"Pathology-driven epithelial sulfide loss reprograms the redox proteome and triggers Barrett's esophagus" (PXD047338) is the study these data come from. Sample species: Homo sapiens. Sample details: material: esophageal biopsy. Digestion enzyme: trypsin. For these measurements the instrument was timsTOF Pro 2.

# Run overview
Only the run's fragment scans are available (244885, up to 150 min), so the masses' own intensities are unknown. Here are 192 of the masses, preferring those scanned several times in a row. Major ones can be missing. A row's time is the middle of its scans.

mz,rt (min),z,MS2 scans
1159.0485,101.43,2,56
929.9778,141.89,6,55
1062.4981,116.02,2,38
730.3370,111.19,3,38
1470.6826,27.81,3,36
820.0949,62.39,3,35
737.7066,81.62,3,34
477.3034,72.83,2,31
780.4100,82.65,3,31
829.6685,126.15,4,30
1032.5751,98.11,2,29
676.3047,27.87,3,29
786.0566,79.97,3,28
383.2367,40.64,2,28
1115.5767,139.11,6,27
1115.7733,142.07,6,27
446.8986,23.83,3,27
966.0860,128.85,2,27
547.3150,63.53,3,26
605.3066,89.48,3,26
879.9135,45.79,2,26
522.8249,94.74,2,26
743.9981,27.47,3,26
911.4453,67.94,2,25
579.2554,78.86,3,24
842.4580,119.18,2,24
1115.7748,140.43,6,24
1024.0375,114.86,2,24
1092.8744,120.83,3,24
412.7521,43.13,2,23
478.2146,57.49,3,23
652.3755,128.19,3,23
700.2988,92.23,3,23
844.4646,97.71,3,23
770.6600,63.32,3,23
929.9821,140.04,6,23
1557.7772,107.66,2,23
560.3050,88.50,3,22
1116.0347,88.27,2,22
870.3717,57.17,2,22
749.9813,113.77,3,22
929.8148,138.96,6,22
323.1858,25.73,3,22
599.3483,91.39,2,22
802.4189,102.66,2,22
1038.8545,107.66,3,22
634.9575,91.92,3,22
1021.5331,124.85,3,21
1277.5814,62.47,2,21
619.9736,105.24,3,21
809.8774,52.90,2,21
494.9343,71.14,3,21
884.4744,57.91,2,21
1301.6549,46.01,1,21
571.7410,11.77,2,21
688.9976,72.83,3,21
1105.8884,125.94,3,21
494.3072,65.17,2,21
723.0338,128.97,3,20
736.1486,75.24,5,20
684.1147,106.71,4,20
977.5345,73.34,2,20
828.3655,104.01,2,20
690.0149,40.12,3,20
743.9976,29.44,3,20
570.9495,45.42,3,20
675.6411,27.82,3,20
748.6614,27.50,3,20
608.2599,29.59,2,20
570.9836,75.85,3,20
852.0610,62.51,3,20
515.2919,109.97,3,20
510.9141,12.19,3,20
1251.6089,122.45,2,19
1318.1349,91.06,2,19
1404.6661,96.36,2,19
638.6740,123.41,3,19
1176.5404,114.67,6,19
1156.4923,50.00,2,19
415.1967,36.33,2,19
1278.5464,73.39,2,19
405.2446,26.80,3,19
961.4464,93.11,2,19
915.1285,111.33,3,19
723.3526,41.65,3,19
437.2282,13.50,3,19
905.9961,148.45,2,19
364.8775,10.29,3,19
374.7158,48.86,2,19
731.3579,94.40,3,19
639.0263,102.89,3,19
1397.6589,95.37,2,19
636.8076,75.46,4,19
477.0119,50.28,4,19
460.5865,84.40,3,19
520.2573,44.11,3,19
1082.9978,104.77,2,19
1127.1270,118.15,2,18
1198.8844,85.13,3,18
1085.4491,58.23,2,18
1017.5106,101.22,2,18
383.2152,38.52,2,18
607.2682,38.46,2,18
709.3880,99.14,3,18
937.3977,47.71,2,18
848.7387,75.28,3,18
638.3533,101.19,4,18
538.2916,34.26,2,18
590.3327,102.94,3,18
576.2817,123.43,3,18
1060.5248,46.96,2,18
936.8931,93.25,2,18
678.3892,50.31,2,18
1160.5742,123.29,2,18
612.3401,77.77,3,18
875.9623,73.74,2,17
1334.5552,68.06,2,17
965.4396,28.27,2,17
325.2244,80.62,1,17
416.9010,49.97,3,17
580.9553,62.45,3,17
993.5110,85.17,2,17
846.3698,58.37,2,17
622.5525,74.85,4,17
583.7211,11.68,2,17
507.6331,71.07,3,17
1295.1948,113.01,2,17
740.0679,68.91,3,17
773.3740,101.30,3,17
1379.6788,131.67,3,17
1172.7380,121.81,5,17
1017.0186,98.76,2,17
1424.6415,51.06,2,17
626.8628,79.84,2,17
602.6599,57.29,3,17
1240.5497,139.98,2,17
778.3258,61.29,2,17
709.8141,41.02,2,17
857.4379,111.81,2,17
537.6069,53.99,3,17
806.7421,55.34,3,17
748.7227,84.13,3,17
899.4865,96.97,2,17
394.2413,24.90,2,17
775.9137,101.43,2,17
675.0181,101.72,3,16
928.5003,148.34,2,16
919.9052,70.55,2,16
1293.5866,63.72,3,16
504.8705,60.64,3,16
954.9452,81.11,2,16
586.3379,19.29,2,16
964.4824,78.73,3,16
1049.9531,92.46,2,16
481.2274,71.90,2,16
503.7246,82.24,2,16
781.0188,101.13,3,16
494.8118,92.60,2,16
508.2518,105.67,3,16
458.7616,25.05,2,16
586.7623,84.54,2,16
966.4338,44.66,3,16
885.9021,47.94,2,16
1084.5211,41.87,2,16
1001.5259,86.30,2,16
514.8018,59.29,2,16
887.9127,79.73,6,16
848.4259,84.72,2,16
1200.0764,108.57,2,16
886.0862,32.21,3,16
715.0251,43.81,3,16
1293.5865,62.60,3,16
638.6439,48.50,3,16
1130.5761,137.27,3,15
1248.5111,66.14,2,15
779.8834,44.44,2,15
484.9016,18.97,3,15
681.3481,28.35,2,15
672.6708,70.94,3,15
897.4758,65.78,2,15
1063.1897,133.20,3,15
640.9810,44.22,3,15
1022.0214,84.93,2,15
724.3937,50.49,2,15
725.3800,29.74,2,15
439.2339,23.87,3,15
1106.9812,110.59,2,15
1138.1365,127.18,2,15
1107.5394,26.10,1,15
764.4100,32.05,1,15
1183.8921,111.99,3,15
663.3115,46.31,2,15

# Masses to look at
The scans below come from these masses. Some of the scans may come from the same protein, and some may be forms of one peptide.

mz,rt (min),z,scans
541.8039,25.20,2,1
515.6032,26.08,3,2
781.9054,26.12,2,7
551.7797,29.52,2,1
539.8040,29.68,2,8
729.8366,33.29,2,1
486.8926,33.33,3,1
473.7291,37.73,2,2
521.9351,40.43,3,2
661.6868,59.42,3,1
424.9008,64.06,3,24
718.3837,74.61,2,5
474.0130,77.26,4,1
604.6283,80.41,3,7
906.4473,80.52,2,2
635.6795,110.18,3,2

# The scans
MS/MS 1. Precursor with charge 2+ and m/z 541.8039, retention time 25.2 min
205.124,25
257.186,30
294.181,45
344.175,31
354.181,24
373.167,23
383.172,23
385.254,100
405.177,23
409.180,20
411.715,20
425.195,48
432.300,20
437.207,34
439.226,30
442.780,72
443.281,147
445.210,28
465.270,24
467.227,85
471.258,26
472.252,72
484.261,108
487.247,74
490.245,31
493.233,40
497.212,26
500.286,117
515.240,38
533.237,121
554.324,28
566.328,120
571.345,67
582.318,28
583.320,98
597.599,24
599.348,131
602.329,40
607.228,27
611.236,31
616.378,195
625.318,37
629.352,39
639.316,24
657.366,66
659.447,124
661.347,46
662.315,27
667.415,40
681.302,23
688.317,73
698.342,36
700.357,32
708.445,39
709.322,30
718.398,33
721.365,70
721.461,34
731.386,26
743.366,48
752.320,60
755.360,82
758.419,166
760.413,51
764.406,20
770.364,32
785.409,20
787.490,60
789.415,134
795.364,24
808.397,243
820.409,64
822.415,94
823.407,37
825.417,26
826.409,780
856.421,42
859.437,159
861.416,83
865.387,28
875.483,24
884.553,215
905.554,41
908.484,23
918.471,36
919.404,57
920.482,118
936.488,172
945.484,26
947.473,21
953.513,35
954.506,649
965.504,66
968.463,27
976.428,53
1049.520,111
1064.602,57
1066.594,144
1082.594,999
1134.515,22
Interpreted peaks: 294.18 y(2), 385.25 b(4), 405.18 internal-DVW[+3.9949], 467.23 y(3)-NH3, 484.26 y(3), 500.29 b(5), 582.32 b(6)-NH3, 583.32 y(4), 599.35 b(6), 698.34 y(5), 789.42 b(7), 808.40 y(7)-H2O, 826.41 y(7), 918.47 b(8)-H2O, 936.49 b(8), 954.51 y(8), 1082.59 p
Leading candidate: KKGADVW[+3.9949]FK (0.90)

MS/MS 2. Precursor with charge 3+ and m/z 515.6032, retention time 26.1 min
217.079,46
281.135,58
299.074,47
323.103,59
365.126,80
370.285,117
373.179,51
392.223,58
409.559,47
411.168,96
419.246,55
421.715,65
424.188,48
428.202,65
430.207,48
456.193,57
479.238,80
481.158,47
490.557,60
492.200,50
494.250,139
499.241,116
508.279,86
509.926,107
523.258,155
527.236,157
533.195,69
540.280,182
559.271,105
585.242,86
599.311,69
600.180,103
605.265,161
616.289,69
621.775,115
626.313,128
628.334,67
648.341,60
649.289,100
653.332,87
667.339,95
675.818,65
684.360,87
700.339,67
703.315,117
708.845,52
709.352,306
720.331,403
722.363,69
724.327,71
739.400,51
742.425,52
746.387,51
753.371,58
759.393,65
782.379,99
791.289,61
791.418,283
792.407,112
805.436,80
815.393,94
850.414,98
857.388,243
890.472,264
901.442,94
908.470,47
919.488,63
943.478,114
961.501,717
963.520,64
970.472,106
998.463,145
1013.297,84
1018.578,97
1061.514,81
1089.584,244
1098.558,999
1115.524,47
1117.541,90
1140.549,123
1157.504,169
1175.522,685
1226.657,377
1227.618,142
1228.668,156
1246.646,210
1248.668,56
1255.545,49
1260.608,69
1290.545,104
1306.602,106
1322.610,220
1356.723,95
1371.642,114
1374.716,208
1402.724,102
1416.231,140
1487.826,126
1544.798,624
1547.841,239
Interpreted peaks: no ion series assigned
Leading candidate: no peptide assigned

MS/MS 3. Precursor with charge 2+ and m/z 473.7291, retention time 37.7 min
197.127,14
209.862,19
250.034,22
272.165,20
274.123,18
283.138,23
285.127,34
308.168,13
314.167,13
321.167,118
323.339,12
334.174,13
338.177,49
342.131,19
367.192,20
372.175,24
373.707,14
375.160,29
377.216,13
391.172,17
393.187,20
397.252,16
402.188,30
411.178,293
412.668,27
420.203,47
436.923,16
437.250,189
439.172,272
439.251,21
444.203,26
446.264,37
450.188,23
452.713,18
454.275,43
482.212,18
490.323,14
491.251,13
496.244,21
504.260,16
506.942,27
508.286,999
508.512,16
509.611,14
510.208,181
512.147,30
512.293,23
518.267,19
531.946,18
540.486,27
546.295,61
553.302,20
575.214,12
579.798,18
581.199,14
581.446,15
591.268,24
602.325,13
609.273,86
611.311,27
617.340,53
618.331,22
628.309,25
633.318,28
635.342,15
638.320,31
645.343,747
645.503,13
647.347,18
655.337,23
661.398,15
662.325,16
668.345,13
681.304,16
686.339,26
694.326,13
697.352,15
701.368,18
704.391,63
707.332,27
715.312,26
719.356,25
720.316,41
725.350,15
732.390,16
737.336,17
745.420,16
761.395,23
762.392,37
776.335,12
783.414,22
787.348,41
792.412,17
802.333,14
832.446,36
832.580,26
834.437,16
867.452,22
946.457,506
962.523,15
Interpreted peaks: 308.17 internal-HAV, 334.17 internal-AVY, 338.18 y(2), 411.18 a(4), 437.25 y(3), 439.17 b(4), 482.21 a(5), 508.29 y(4), 510.21 b(5), 591.27 b(6)-H2O, 609.27 b(6), 628.31 y(5)-NH3, 645.34 y(5), 792.41 y(6)
Leading candidate: GN[-17.0265]FHAVYR (0.75)

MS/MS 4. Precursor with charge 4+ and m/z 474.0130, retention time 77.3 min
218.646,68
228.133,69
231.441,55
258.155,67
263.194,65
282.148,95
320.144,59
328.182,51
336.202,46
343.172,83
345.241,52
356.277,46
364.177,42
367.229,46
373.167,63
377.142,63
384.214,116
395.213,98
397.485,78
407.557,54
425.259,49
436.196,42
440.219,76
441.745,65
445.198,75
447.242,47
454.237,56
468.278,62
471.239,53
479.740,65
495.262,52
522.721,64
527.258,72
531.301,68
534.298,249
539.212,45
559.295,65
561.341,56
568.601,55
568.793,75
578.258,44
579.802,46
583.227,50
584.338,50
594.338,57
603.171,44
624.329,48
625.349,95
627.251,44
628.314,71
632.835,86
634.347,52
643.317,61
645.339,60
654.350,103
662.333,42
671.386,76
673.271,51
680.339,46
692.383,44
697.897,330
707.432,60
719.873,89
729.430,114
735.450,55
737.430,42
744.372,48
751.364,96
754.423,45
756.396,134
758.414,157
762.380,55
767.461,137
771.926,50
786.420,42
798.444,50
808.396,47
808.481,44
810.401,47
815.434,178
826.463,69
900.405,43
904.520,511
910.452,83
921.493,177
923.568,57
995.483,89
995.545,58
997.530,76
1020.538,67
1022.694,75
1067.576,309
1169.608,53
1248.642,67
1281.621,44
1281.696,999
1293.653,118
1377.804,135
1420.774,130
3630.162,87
Interpreted peaks: no ion series assigned
Leading candidate: unknown

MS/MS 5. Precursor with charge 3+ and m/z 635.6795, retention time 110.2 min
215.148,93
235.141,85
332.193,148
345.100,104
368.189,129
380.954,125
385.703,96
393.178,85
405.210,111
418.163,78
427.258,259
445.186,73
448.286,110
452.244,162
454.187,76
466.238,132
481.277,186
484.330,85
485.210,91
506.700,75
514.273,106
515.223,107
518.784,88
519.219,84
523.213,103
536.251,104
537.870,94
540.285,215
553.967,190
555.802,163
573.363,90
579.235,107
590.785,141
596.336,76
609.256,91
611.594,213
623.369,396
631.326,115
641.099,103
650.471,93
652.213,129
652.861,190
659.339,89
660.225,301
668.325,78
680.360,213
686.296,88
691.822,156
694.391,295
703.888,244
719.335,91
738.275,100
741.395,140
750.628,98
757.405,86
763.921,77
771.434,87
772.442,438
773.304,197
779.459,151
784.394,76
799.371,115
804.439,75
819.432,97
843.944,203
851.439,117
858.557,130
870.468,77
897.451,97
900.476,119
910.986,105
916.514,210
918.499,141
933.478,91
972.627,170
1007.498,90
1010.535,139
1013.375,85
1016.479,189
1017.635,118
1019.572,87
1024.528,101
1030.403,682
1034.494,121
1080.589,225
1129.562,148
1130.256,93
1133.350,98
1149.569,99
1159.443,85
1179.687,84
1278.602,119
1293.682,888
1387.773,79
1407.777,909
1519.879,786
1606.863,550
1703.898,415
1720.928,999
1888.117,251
Interpreted peaks: 368.19 b(4)-H2O, 481.28 b(5)-H2O, 515.22 internal-DVYH, 540.29 y(8)++, 623.37 y(5), 703.89 y(11)++, 779.46 y(6), 916.51 y(7), 1293.68 y(10), 1519.88 y(12), 1606.86 y(13), 1703.90 y(14)-NH3, 1720.93 y(14)
Leading candidate: ALNSIIDVYHK[+27.9949]YSLIK (0.90)

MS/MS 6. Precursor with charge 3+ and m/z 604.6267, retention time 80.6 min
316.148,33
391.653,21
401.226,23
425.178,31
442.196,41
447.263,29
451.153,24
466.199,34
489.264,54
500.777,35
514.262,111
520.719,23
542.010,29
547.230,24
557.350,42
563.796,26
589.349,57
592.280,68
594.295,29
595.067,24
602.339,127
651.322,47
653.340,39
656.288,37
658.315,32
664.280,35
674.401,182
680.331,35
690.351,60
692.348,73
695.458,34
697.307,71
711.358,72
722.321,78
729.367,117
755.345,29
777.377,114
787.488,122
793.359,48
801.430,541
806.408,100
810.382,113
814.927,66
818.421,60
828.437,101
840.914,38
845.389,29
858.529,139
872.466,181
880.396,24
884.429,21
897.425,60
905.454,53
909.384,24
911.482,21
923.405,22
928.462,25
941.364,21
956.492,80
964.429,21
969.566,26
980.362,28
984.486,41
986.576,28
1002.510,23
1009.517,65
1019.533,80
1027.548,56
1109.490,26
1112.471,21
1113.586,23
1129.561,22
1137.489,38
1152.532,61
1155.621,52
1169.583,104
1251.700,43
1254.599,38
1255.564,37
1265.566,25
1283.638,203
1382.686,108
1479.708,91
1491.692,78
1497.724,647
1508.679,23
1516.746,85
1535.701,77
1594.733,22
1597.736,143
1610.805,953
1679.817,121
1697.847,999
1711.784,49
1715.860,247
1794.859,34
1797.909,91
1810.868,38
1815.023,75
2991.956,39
Interpreted peaks: 489.26 y(4), 602.34 y(5), 810.38 b(7), 818.42 y(7), 905.45 y(8), 984.49 y(9)-H2O, 1002.51 y(9), 1109.49 b(10), 1137.49 y(10)-H2O, 1254.60 y(11), 1597.74 y(14)
Leading candidate: TITLEVEPSDTIENVK with an aluminium ion in place of three protons (+23.958 Da) (unlocalised) (0.40)

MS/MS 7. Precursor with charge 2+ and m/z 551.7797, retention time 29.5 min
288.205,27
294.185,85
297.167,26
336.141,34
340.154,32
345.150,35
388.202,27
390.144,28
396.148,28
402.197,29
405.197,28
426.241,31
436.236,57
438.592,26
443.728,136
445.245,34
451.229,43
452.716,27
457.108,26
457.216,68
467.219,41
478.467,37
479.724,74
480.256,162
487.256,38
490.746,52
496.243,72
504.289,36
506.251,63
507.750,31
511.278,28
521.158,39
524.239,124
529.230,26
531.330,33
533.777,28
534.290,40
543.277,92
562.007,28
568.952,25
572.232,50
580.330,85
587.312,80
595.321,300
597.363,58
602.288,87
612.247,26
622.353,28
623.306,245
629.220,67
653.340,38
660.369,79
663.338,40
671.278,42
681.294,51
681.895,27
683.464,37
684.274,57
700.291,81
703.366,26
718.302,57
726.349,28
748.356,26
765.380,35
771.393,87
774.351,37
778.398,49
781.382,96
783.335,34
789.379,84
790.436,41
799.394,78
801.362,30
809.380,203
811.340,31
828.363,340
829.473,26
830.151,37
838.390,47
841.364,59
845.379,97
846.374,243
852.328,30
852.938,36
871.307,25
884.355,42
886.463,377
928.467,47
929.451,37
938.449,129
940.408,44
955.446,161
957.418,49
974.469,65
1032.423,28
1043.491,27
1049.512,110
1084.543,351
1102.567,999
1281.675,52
Against scan 1, the neutral mass is about 19.95 Da heavier. Shared peaks include that scan's y(2). Shifted by that mass: that scan's b(7) to 809.38, y(5) to 718.30, y(7) to 846.37, y(8) to 974.47.
Interpreted peaks: 294.19 y(2), 405.20 b(7)++, 480.26 y(3), 496.24 a(5), 524.24 b(5), 543.28 p-NH3++, 623.31 b(6), 700.29 y(5)-H2O, 718.30 y(5), 809.38 b(7), 828.36 y(7)-H2O, 846.37 y(7), 938.45 b(8)-H2O, 974.47 y(8)
Leading candidate: KKGADVWFK plus an aluminium ion in place of three protons (+23.958 Da), site not determined (0.90)

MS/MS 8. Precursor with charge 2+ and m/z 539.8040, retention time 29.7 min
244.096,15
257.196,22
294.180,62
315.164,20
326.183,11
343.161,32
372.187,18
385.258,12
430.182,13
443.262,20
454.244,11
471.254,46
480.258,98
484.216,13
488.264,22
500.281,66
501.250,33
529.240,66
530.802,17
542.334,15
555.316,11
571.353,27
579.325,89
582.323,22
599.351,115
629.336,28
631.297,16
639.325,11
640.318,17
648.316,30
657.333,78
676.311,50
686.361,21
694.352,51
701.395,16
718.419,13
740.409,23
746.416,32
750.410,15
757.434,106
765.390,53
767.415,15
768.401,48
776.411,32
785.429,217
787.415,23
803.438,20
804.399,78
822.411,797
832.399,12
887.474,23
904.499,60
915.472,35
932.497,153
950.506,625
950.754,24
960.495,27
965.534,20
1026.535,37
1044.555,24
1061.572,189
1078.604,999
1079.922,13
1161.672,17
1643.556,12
Compared with scan 1, the neutral mass is about 4.00 Da lighter. Recurring here: that scan's b(4), b(5), b(6) and y(2). Moved by the same mass: scan 1's b(7) to 785.43, b(8) to 932.50, y(3) to 480.26, y(4) to 579.33, y(5) to 694.35.
Interpreted peaks: 257.20 b(2), 294.18 y(2), 343.16 internal-GADV, 372.19 internal-KGAD, 385.26 b(4), 480.26 y(3), 500.28 b(5), 530.80 p-H2O++, 571.35 a(6), 579.33 y(4), 582.32 b(6)-NH3, 599.35 b(6), 694.35 y(5), 757.43 a(7), 765.39 y(6), 767.42 b(7)-H2O, 768.40 b(7)-NH3, 785.43 b(7), 804.40 y(7)-H2O, 822.41 y(7), 904.50 a(8), 915.47 b(8)-NH3, 932.50 b(8), 950.51 y(8), 1078.60 p
Leading candidate: KKGADVWFK (0.99)

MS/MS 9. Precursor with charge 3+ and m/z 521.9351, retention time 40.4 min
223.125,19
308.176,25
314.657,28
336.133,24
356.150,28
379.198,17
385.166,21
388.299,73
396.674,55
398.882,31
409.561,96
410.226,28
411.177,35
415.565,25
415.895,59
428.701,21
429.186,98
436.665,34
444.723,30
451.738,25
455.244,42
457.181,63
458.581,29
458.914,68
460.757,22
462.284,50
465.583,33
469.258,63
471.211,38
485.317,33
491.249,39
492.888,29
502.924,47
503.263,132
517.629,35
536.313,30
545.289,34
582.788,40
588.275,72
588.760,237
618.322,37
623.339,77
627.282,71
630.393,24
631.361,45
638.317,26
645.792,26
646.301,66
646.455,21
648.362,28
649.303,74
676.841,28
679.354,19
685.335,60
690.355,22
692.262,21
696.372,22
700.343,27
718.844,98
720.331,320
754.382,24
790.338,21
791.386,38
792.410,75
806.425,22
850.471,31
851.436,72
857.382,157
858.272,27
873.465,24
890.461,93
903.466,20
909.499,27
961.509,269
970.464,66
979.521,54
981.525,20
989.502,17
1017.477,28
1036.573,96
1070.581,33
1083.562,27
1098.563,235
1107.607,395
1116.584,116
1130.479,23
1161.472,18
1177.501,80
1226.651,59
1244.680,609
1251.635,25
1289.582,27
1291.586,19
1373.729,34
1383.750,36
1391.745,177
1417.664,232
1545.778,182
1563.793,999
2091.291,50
Interpreted peaks: 388.30 y(3), 429.19 a(4), 457.18 b(4), 469.26 y(7)++, 485.32 y(4)-H2O, 502.92 y(12)+++, 588.76 b(10)++, 627.28 b(6), 696.37 y(11)++, 700.34 b(12)-H2O++, 790.34 b(7), 1036.57 y(8), 1107.61 y(9), 1226.65 y(10)-H2O, 1244.68 y(10), 1289.58 b(11), 1373.73 y(11)-H2O, 1391.75 y(11), 1417.66 b(12), 1563.79 p
Leading candidate: GN[+0.9840]FHAVYRDDLKK (0.95)

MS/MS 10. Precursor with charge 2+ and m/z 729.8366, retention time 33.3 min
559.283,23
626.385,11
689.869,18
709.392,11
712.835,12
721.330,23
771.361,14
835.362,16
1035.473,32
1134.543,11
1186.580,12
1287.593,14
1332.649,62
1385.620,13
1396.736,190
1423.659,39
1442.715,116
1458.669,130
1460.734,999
Interpreted peaks: 721.33 p-NH3++, 771.36 b(7)-H2O, 1287.59 y(10), 1458.67 p
Leading candidate: GNFHAVYRDDLK plus an aluminium ion in place of three protons (+23.958 Da), site not determined (0.40)

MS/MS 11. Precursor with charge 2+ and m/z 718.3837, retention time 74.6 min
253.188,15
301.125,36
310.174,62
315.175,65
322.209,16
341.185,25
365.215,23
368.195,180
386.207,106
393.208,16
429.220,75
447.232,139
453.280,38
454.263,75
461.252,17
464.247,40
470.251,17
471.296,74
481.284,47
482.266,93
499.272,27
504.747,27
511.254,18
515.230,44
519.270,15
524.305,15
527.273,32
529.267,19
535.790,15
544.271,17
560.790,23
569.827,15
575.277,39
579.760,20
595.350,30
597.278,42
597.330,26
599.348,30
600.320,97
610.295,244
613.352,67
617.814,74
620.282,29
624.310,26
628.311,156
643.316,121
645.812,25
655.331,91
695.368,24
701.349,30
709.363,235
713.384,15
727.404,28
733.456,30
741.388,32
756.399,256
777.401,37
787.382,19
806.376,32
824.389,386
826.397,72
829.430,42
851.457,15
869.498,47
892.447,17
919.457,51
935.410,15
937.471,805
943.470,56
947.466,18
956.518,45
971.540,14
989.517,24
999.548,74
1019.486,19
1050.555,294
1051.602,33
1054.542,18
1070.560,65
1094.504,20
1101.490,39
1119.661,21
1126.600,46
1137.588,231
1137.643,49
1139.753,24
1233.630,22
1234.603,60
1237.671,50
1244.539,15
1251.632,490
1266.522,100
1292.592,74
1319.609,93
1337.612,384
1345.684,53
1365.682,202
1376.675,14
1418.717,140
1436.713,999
Interpreted peaks: 310.17 y(2), 368.20 b(4)-H2O, 429.22 y(3)-H2O, 447.23 y(3), 560.79 y(9)-NH3++, 610.30 y(4), 709.36 y(5), 806.38 y(6)-H2O, 824.39 y(6), 919.46 y(7)-H2O, 937.47 y(7), 989.52 b(9), 1050.56 y(8), 1137.59 y(9), 1233.63 y(10)-H2O, 1234.60 y(10)-NH3, 1251.63 y(10)
Leading candidate: ALNSIIDVYHKY (0.99)

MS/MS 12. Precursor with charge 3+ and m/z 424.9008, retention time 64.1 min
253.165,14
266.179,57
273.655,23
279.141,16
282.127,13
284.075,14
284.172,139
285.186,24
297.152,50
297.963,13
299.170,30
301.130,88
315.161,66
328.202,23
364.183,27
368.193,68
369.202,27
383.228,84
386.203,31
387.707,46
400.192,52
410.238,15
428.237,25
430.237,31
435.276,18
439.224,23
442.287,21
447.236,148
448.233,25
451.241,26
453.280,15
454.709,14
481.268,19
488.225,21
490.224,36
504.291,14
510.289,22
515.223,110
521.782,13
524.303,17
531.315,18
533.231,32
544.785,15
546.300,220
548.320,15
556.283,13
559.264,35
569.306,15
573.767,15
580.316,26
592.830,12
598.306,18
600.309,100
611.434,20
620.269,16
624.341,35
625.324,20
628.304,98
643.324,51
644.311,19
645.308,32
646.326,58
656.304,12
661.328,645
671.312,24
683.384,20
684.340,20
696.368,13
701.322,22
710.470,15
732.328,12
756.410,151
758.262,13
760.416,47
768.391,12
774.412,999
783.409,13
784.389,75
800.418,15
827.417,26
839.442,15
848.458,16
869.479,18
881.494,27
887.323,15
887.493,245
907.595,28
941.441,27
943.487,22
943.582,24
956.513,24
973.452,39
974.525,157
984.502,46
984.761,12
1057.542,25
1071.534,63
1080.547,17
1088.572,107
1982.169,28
Compared with scan 11, this peptide measures about 163.07 Da lighter. Moved by the same mass: that scan's y(5) to 546.30 (y(4) here), y(6) to 661.33 (y(5) here), y(7) to 774.41 (y(6) here), y(8) to 887.49 (y(7) here), y(9) to 974.53 (y(8) here).
Interpreted peaks: 273.66 y(4)++, 284.17 y(2), 299.17 b(3), 301.13 internal-YH, 368.19 b(4)-H2O, 386.20 b(4), 387.71 y(6)++, 447.24 y(3), 481.27 b(5)-H2O, 515.22 internal-DVYH, 544.79 y(9)++, 546.30 y(4), 643.32 y(5)-H2O, 644.31 y(5)-NH3, 661.33 y(5), 756.41 y(6)-H2O, 774.41 y(6), 869.48 y(7)-H2O, 887.49 y(7), 956.51 y(8)-H2O, 974.53 y(8), 1071.53 y(9)-NH3, 1088.57 y(9)
Leading candidate: ALNSIIDVYHK (0.99)

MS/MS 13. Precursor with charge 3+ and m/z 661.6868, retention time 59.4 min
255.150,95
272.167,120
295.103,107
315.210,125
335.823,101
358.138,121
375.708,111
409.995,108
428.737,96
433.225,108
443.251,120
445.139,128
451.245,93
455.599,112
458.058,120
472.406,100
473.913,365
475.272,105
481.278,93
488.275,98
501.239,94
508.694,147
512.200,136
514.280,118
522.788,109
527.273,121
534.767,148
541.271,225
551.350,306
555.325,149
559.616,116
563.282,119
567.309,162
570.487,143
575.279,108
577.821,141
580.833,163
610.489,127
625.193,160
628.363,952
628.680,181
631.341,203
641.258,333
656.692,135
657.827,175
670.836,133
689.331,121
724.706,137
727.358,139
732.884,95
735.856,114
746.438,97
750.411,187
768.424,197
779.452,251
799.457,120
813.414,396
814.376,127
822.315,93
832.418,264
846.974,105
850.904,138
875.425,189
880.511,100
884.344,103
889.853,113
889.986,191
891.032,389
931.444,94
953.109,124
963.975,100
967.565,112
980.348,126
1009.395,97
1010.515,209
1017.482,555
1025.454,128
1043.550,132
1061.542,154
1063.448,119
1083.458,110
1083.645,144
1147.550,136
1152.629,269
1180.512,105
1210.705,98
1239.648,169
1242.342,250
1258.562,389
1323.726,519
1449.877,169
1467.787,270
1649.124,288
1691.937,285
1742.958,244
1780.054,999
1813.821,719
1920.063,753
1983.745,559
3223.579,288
Interpreted peaks: 475.27 y(8)-H2O++, 551.35 y(4), 567.31 y(10)-H2O++, 746.44 y(13)++, 768.42 b(8)-CH4SO, 779.45 y(6), 832.42 b(8), 880.51 y(7), 889.99 y(16)++, 967.57 y(8), 1239.65 b(13)-CH4SO, 1691.94 y(15)
Leading candidate: GM[+15.9949]SEALKVPSSTVEYLKK (0.90)

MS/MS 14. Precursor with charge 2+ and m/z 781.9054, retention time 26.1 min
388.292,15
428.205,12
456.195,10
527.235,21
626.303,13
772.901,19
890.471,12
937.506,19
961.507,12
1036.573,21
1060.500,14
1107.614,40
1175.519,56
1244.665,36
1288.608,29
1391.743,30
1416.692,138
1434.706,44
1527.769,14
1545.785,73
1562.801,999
Against scan 9, the neutral mass is about 0.99 Da lighter. Shared peaks include that scan's y(3), y(8), y(9), y(10) and y(11). Shifted by that mass: scan 9's b(4) to 456.20, b(6) to 626.30, b(11) to 1288.61, b(12) to 1416.69.
Interpreted peaks: 388.29 y(3), 428.21 a(4), 456.20 b(4), 527.24 b(5), 626.30 b(6), 772.90 p-H2O++, 937.51 y(7), 1036.57 y(8), 1060.50 b(9), 1107.61 y(9), 1175.52 b(10), 1244.67 y(10), 1288.61 b(11), 1391.74 y(11), 1416.69 b(12), 1562.80 p
Leading candidate: GNFHAVYRDDLKK (0.99)

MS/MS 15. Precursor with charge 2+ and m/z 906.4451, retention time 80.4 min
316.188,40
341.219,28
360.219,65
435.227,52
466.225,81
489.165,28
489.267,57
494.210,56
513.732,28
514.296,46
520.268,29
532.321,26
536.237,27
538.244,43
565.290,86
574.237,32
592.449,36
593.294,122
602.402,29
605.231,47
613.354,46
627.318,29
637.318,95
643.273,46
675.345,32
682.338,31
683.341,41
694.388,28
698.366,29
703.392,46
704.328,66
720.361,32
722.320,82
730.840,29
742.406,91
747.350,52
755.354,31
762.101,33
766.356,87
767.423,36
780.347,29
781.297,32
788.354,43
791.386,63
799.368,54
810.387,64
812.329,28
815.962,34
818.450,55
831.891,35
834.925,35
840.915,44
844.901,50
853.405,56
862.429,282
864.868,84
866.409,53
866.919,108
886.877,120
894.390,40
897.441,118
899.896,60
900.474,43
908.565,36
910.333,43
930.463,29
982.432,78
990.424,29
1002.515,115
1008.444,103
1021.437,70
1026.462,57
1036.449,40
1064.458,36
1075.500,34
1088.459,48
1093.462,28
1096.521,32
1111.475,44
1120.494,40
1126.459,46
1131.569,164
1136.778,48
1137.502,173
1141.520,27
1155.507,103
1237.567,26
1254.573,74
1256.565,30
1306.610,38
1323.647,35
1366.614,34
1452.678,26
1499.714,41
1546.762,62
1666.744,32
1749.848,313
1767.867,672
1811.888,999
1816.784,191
Interpreted peaks: 316.19 b(3), 360.22 y(3), 489.27 y(4), 703.39 y(6), 799.37 y(14)++, 810.39 b(7), 897.44 p-H2O++, 1002.52 y(9), 1137.50 y(10)-H2O, 1155.51 y(10), 1237.57 y(11)-NH3, 1254.57 y(11), 1323.65 b(12), 1366.61 y(12)-NH3, 1452.68 b(13), 1811.89 p
Leading candidate: TITLEVEPSDTIENVK + an aluminium ion in place of three protons (+23.958 Da) (site open) (0.40)

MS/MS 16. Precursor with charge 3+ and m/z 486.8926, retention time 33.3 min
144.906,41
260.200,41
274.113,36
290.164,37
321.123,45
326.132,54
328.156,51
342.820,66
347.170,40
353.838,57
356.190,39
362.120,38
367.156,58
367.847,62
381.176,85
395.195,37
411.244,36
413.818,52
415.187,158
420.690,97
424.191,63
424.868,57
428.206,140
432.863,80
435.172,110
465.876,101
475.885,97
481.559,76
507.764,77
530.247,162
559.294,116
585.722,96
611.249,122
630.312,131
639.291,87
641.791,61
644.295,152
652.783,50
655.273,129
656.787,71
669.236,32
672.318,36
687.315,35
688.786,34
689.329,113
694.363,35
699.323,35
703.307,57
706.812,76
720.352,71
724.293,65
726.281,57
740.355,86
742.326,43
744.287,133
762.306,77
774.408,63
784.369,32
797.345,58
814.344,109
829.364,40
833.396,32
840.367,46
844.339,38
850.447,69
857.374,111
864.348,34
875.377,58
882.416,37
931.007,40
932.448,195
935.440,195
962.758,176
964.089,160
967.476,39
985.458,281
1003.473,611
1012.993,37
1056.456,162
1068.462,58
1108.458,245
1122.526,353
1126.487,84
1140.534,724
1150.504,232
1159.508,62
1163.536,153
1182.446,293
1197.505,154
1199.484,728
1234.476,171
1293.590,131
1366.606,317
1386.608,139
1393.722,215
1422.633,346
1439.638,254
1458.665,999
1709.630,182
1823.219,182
Relative to scan 14, this peptide measures about 104.14 Da lighter. Moved by the same mass: that scan's y(8) to 932.45 (y(7) here), y(9) to 1003.47 (y(8) here), y(10) to 1140.53 (y(9) here).
Interpreted peaks: 260.20 y(2), 395.20 b(7)++, 644.30 y(10)++, 656.79 b(11)++, 932.45 y(7), 985.46 y(8)-H2O, 1003.47 y(8), 1122.53 y(9)-H2O, 1140.53 y(9), 1182.45 b(10)-NH3, 1199.48 b(10), 1458.67 p
Leading candidate: GNFHAVYRDDLK + an aluminium ion in place of three protons (+23.958 Da) (site open) (0.90)

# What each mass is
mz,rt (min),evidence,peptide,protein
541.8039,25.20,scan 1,KKGADVW[+3.9949]FK,S100A8
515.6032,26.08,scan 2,not assigned,-
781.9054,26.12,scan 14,GNFHAVYRDDLKK,S100A8
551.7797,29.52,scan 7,"KKGADVWFK, carrying an aluminium ion in place of three protons (+23.958 Da) at an undetermined site",S100A8
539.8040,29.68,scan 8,KKGADVWFK,S100A8
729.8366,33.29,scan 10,GNFHAVYRDDLK with an aluminium ion in place of three protons (+23.958 Da) (unlocalised) (only a guess),"S100A8, if the peptide is right"
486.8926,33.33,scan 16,"GNFHAVYRDDLK, carrying an aluminium ion in place of three protons (+23.958 Da) at an undetermined site",S100A8
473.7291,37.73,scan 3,GN[-17.0265]FHAVYR (uncertain),"S100A8, if the peptide is right"
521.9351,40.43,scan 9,GN[+0.9840]FHAVYRDDLKK,S100A8
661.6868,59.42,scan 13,GM[+15.9949]SEALKVPSSTVEYLKK,AAMDC
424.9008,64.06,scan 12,ALNSIIDVYHK,S100A8
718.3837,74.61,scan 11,ALNSIIDVYHKY,S100A8
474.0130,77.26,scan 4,not assigned,-
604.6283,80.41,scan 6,TITLEVEPSDTIENVK + an aluminium ion in place of three protons (+23.958 Da) (site open) (only a guess),"UBA52 (or a close relative), if the peptide is right"
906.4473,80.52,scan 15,"TITLEVEPSDTIENVK, carrying an aluminium ion in place of three protons (+23.958 Da) at an undetermined site (only a guess)","UBA52 (or a close relative), if the peptide is right"
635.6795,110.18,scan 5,ALNSIIDVYHK[+27.9949]YSLIK,S100A8

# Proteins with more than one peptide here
- Scans 1, 5, 7, 8, 9, 11, 12, 14 and 16: 6 peptides of Protein S100-A8 (S100A8, P05109). These scans cover residues 8-36 and 48-56 of its 93 residues. Scans 3 and 10 may belong here too.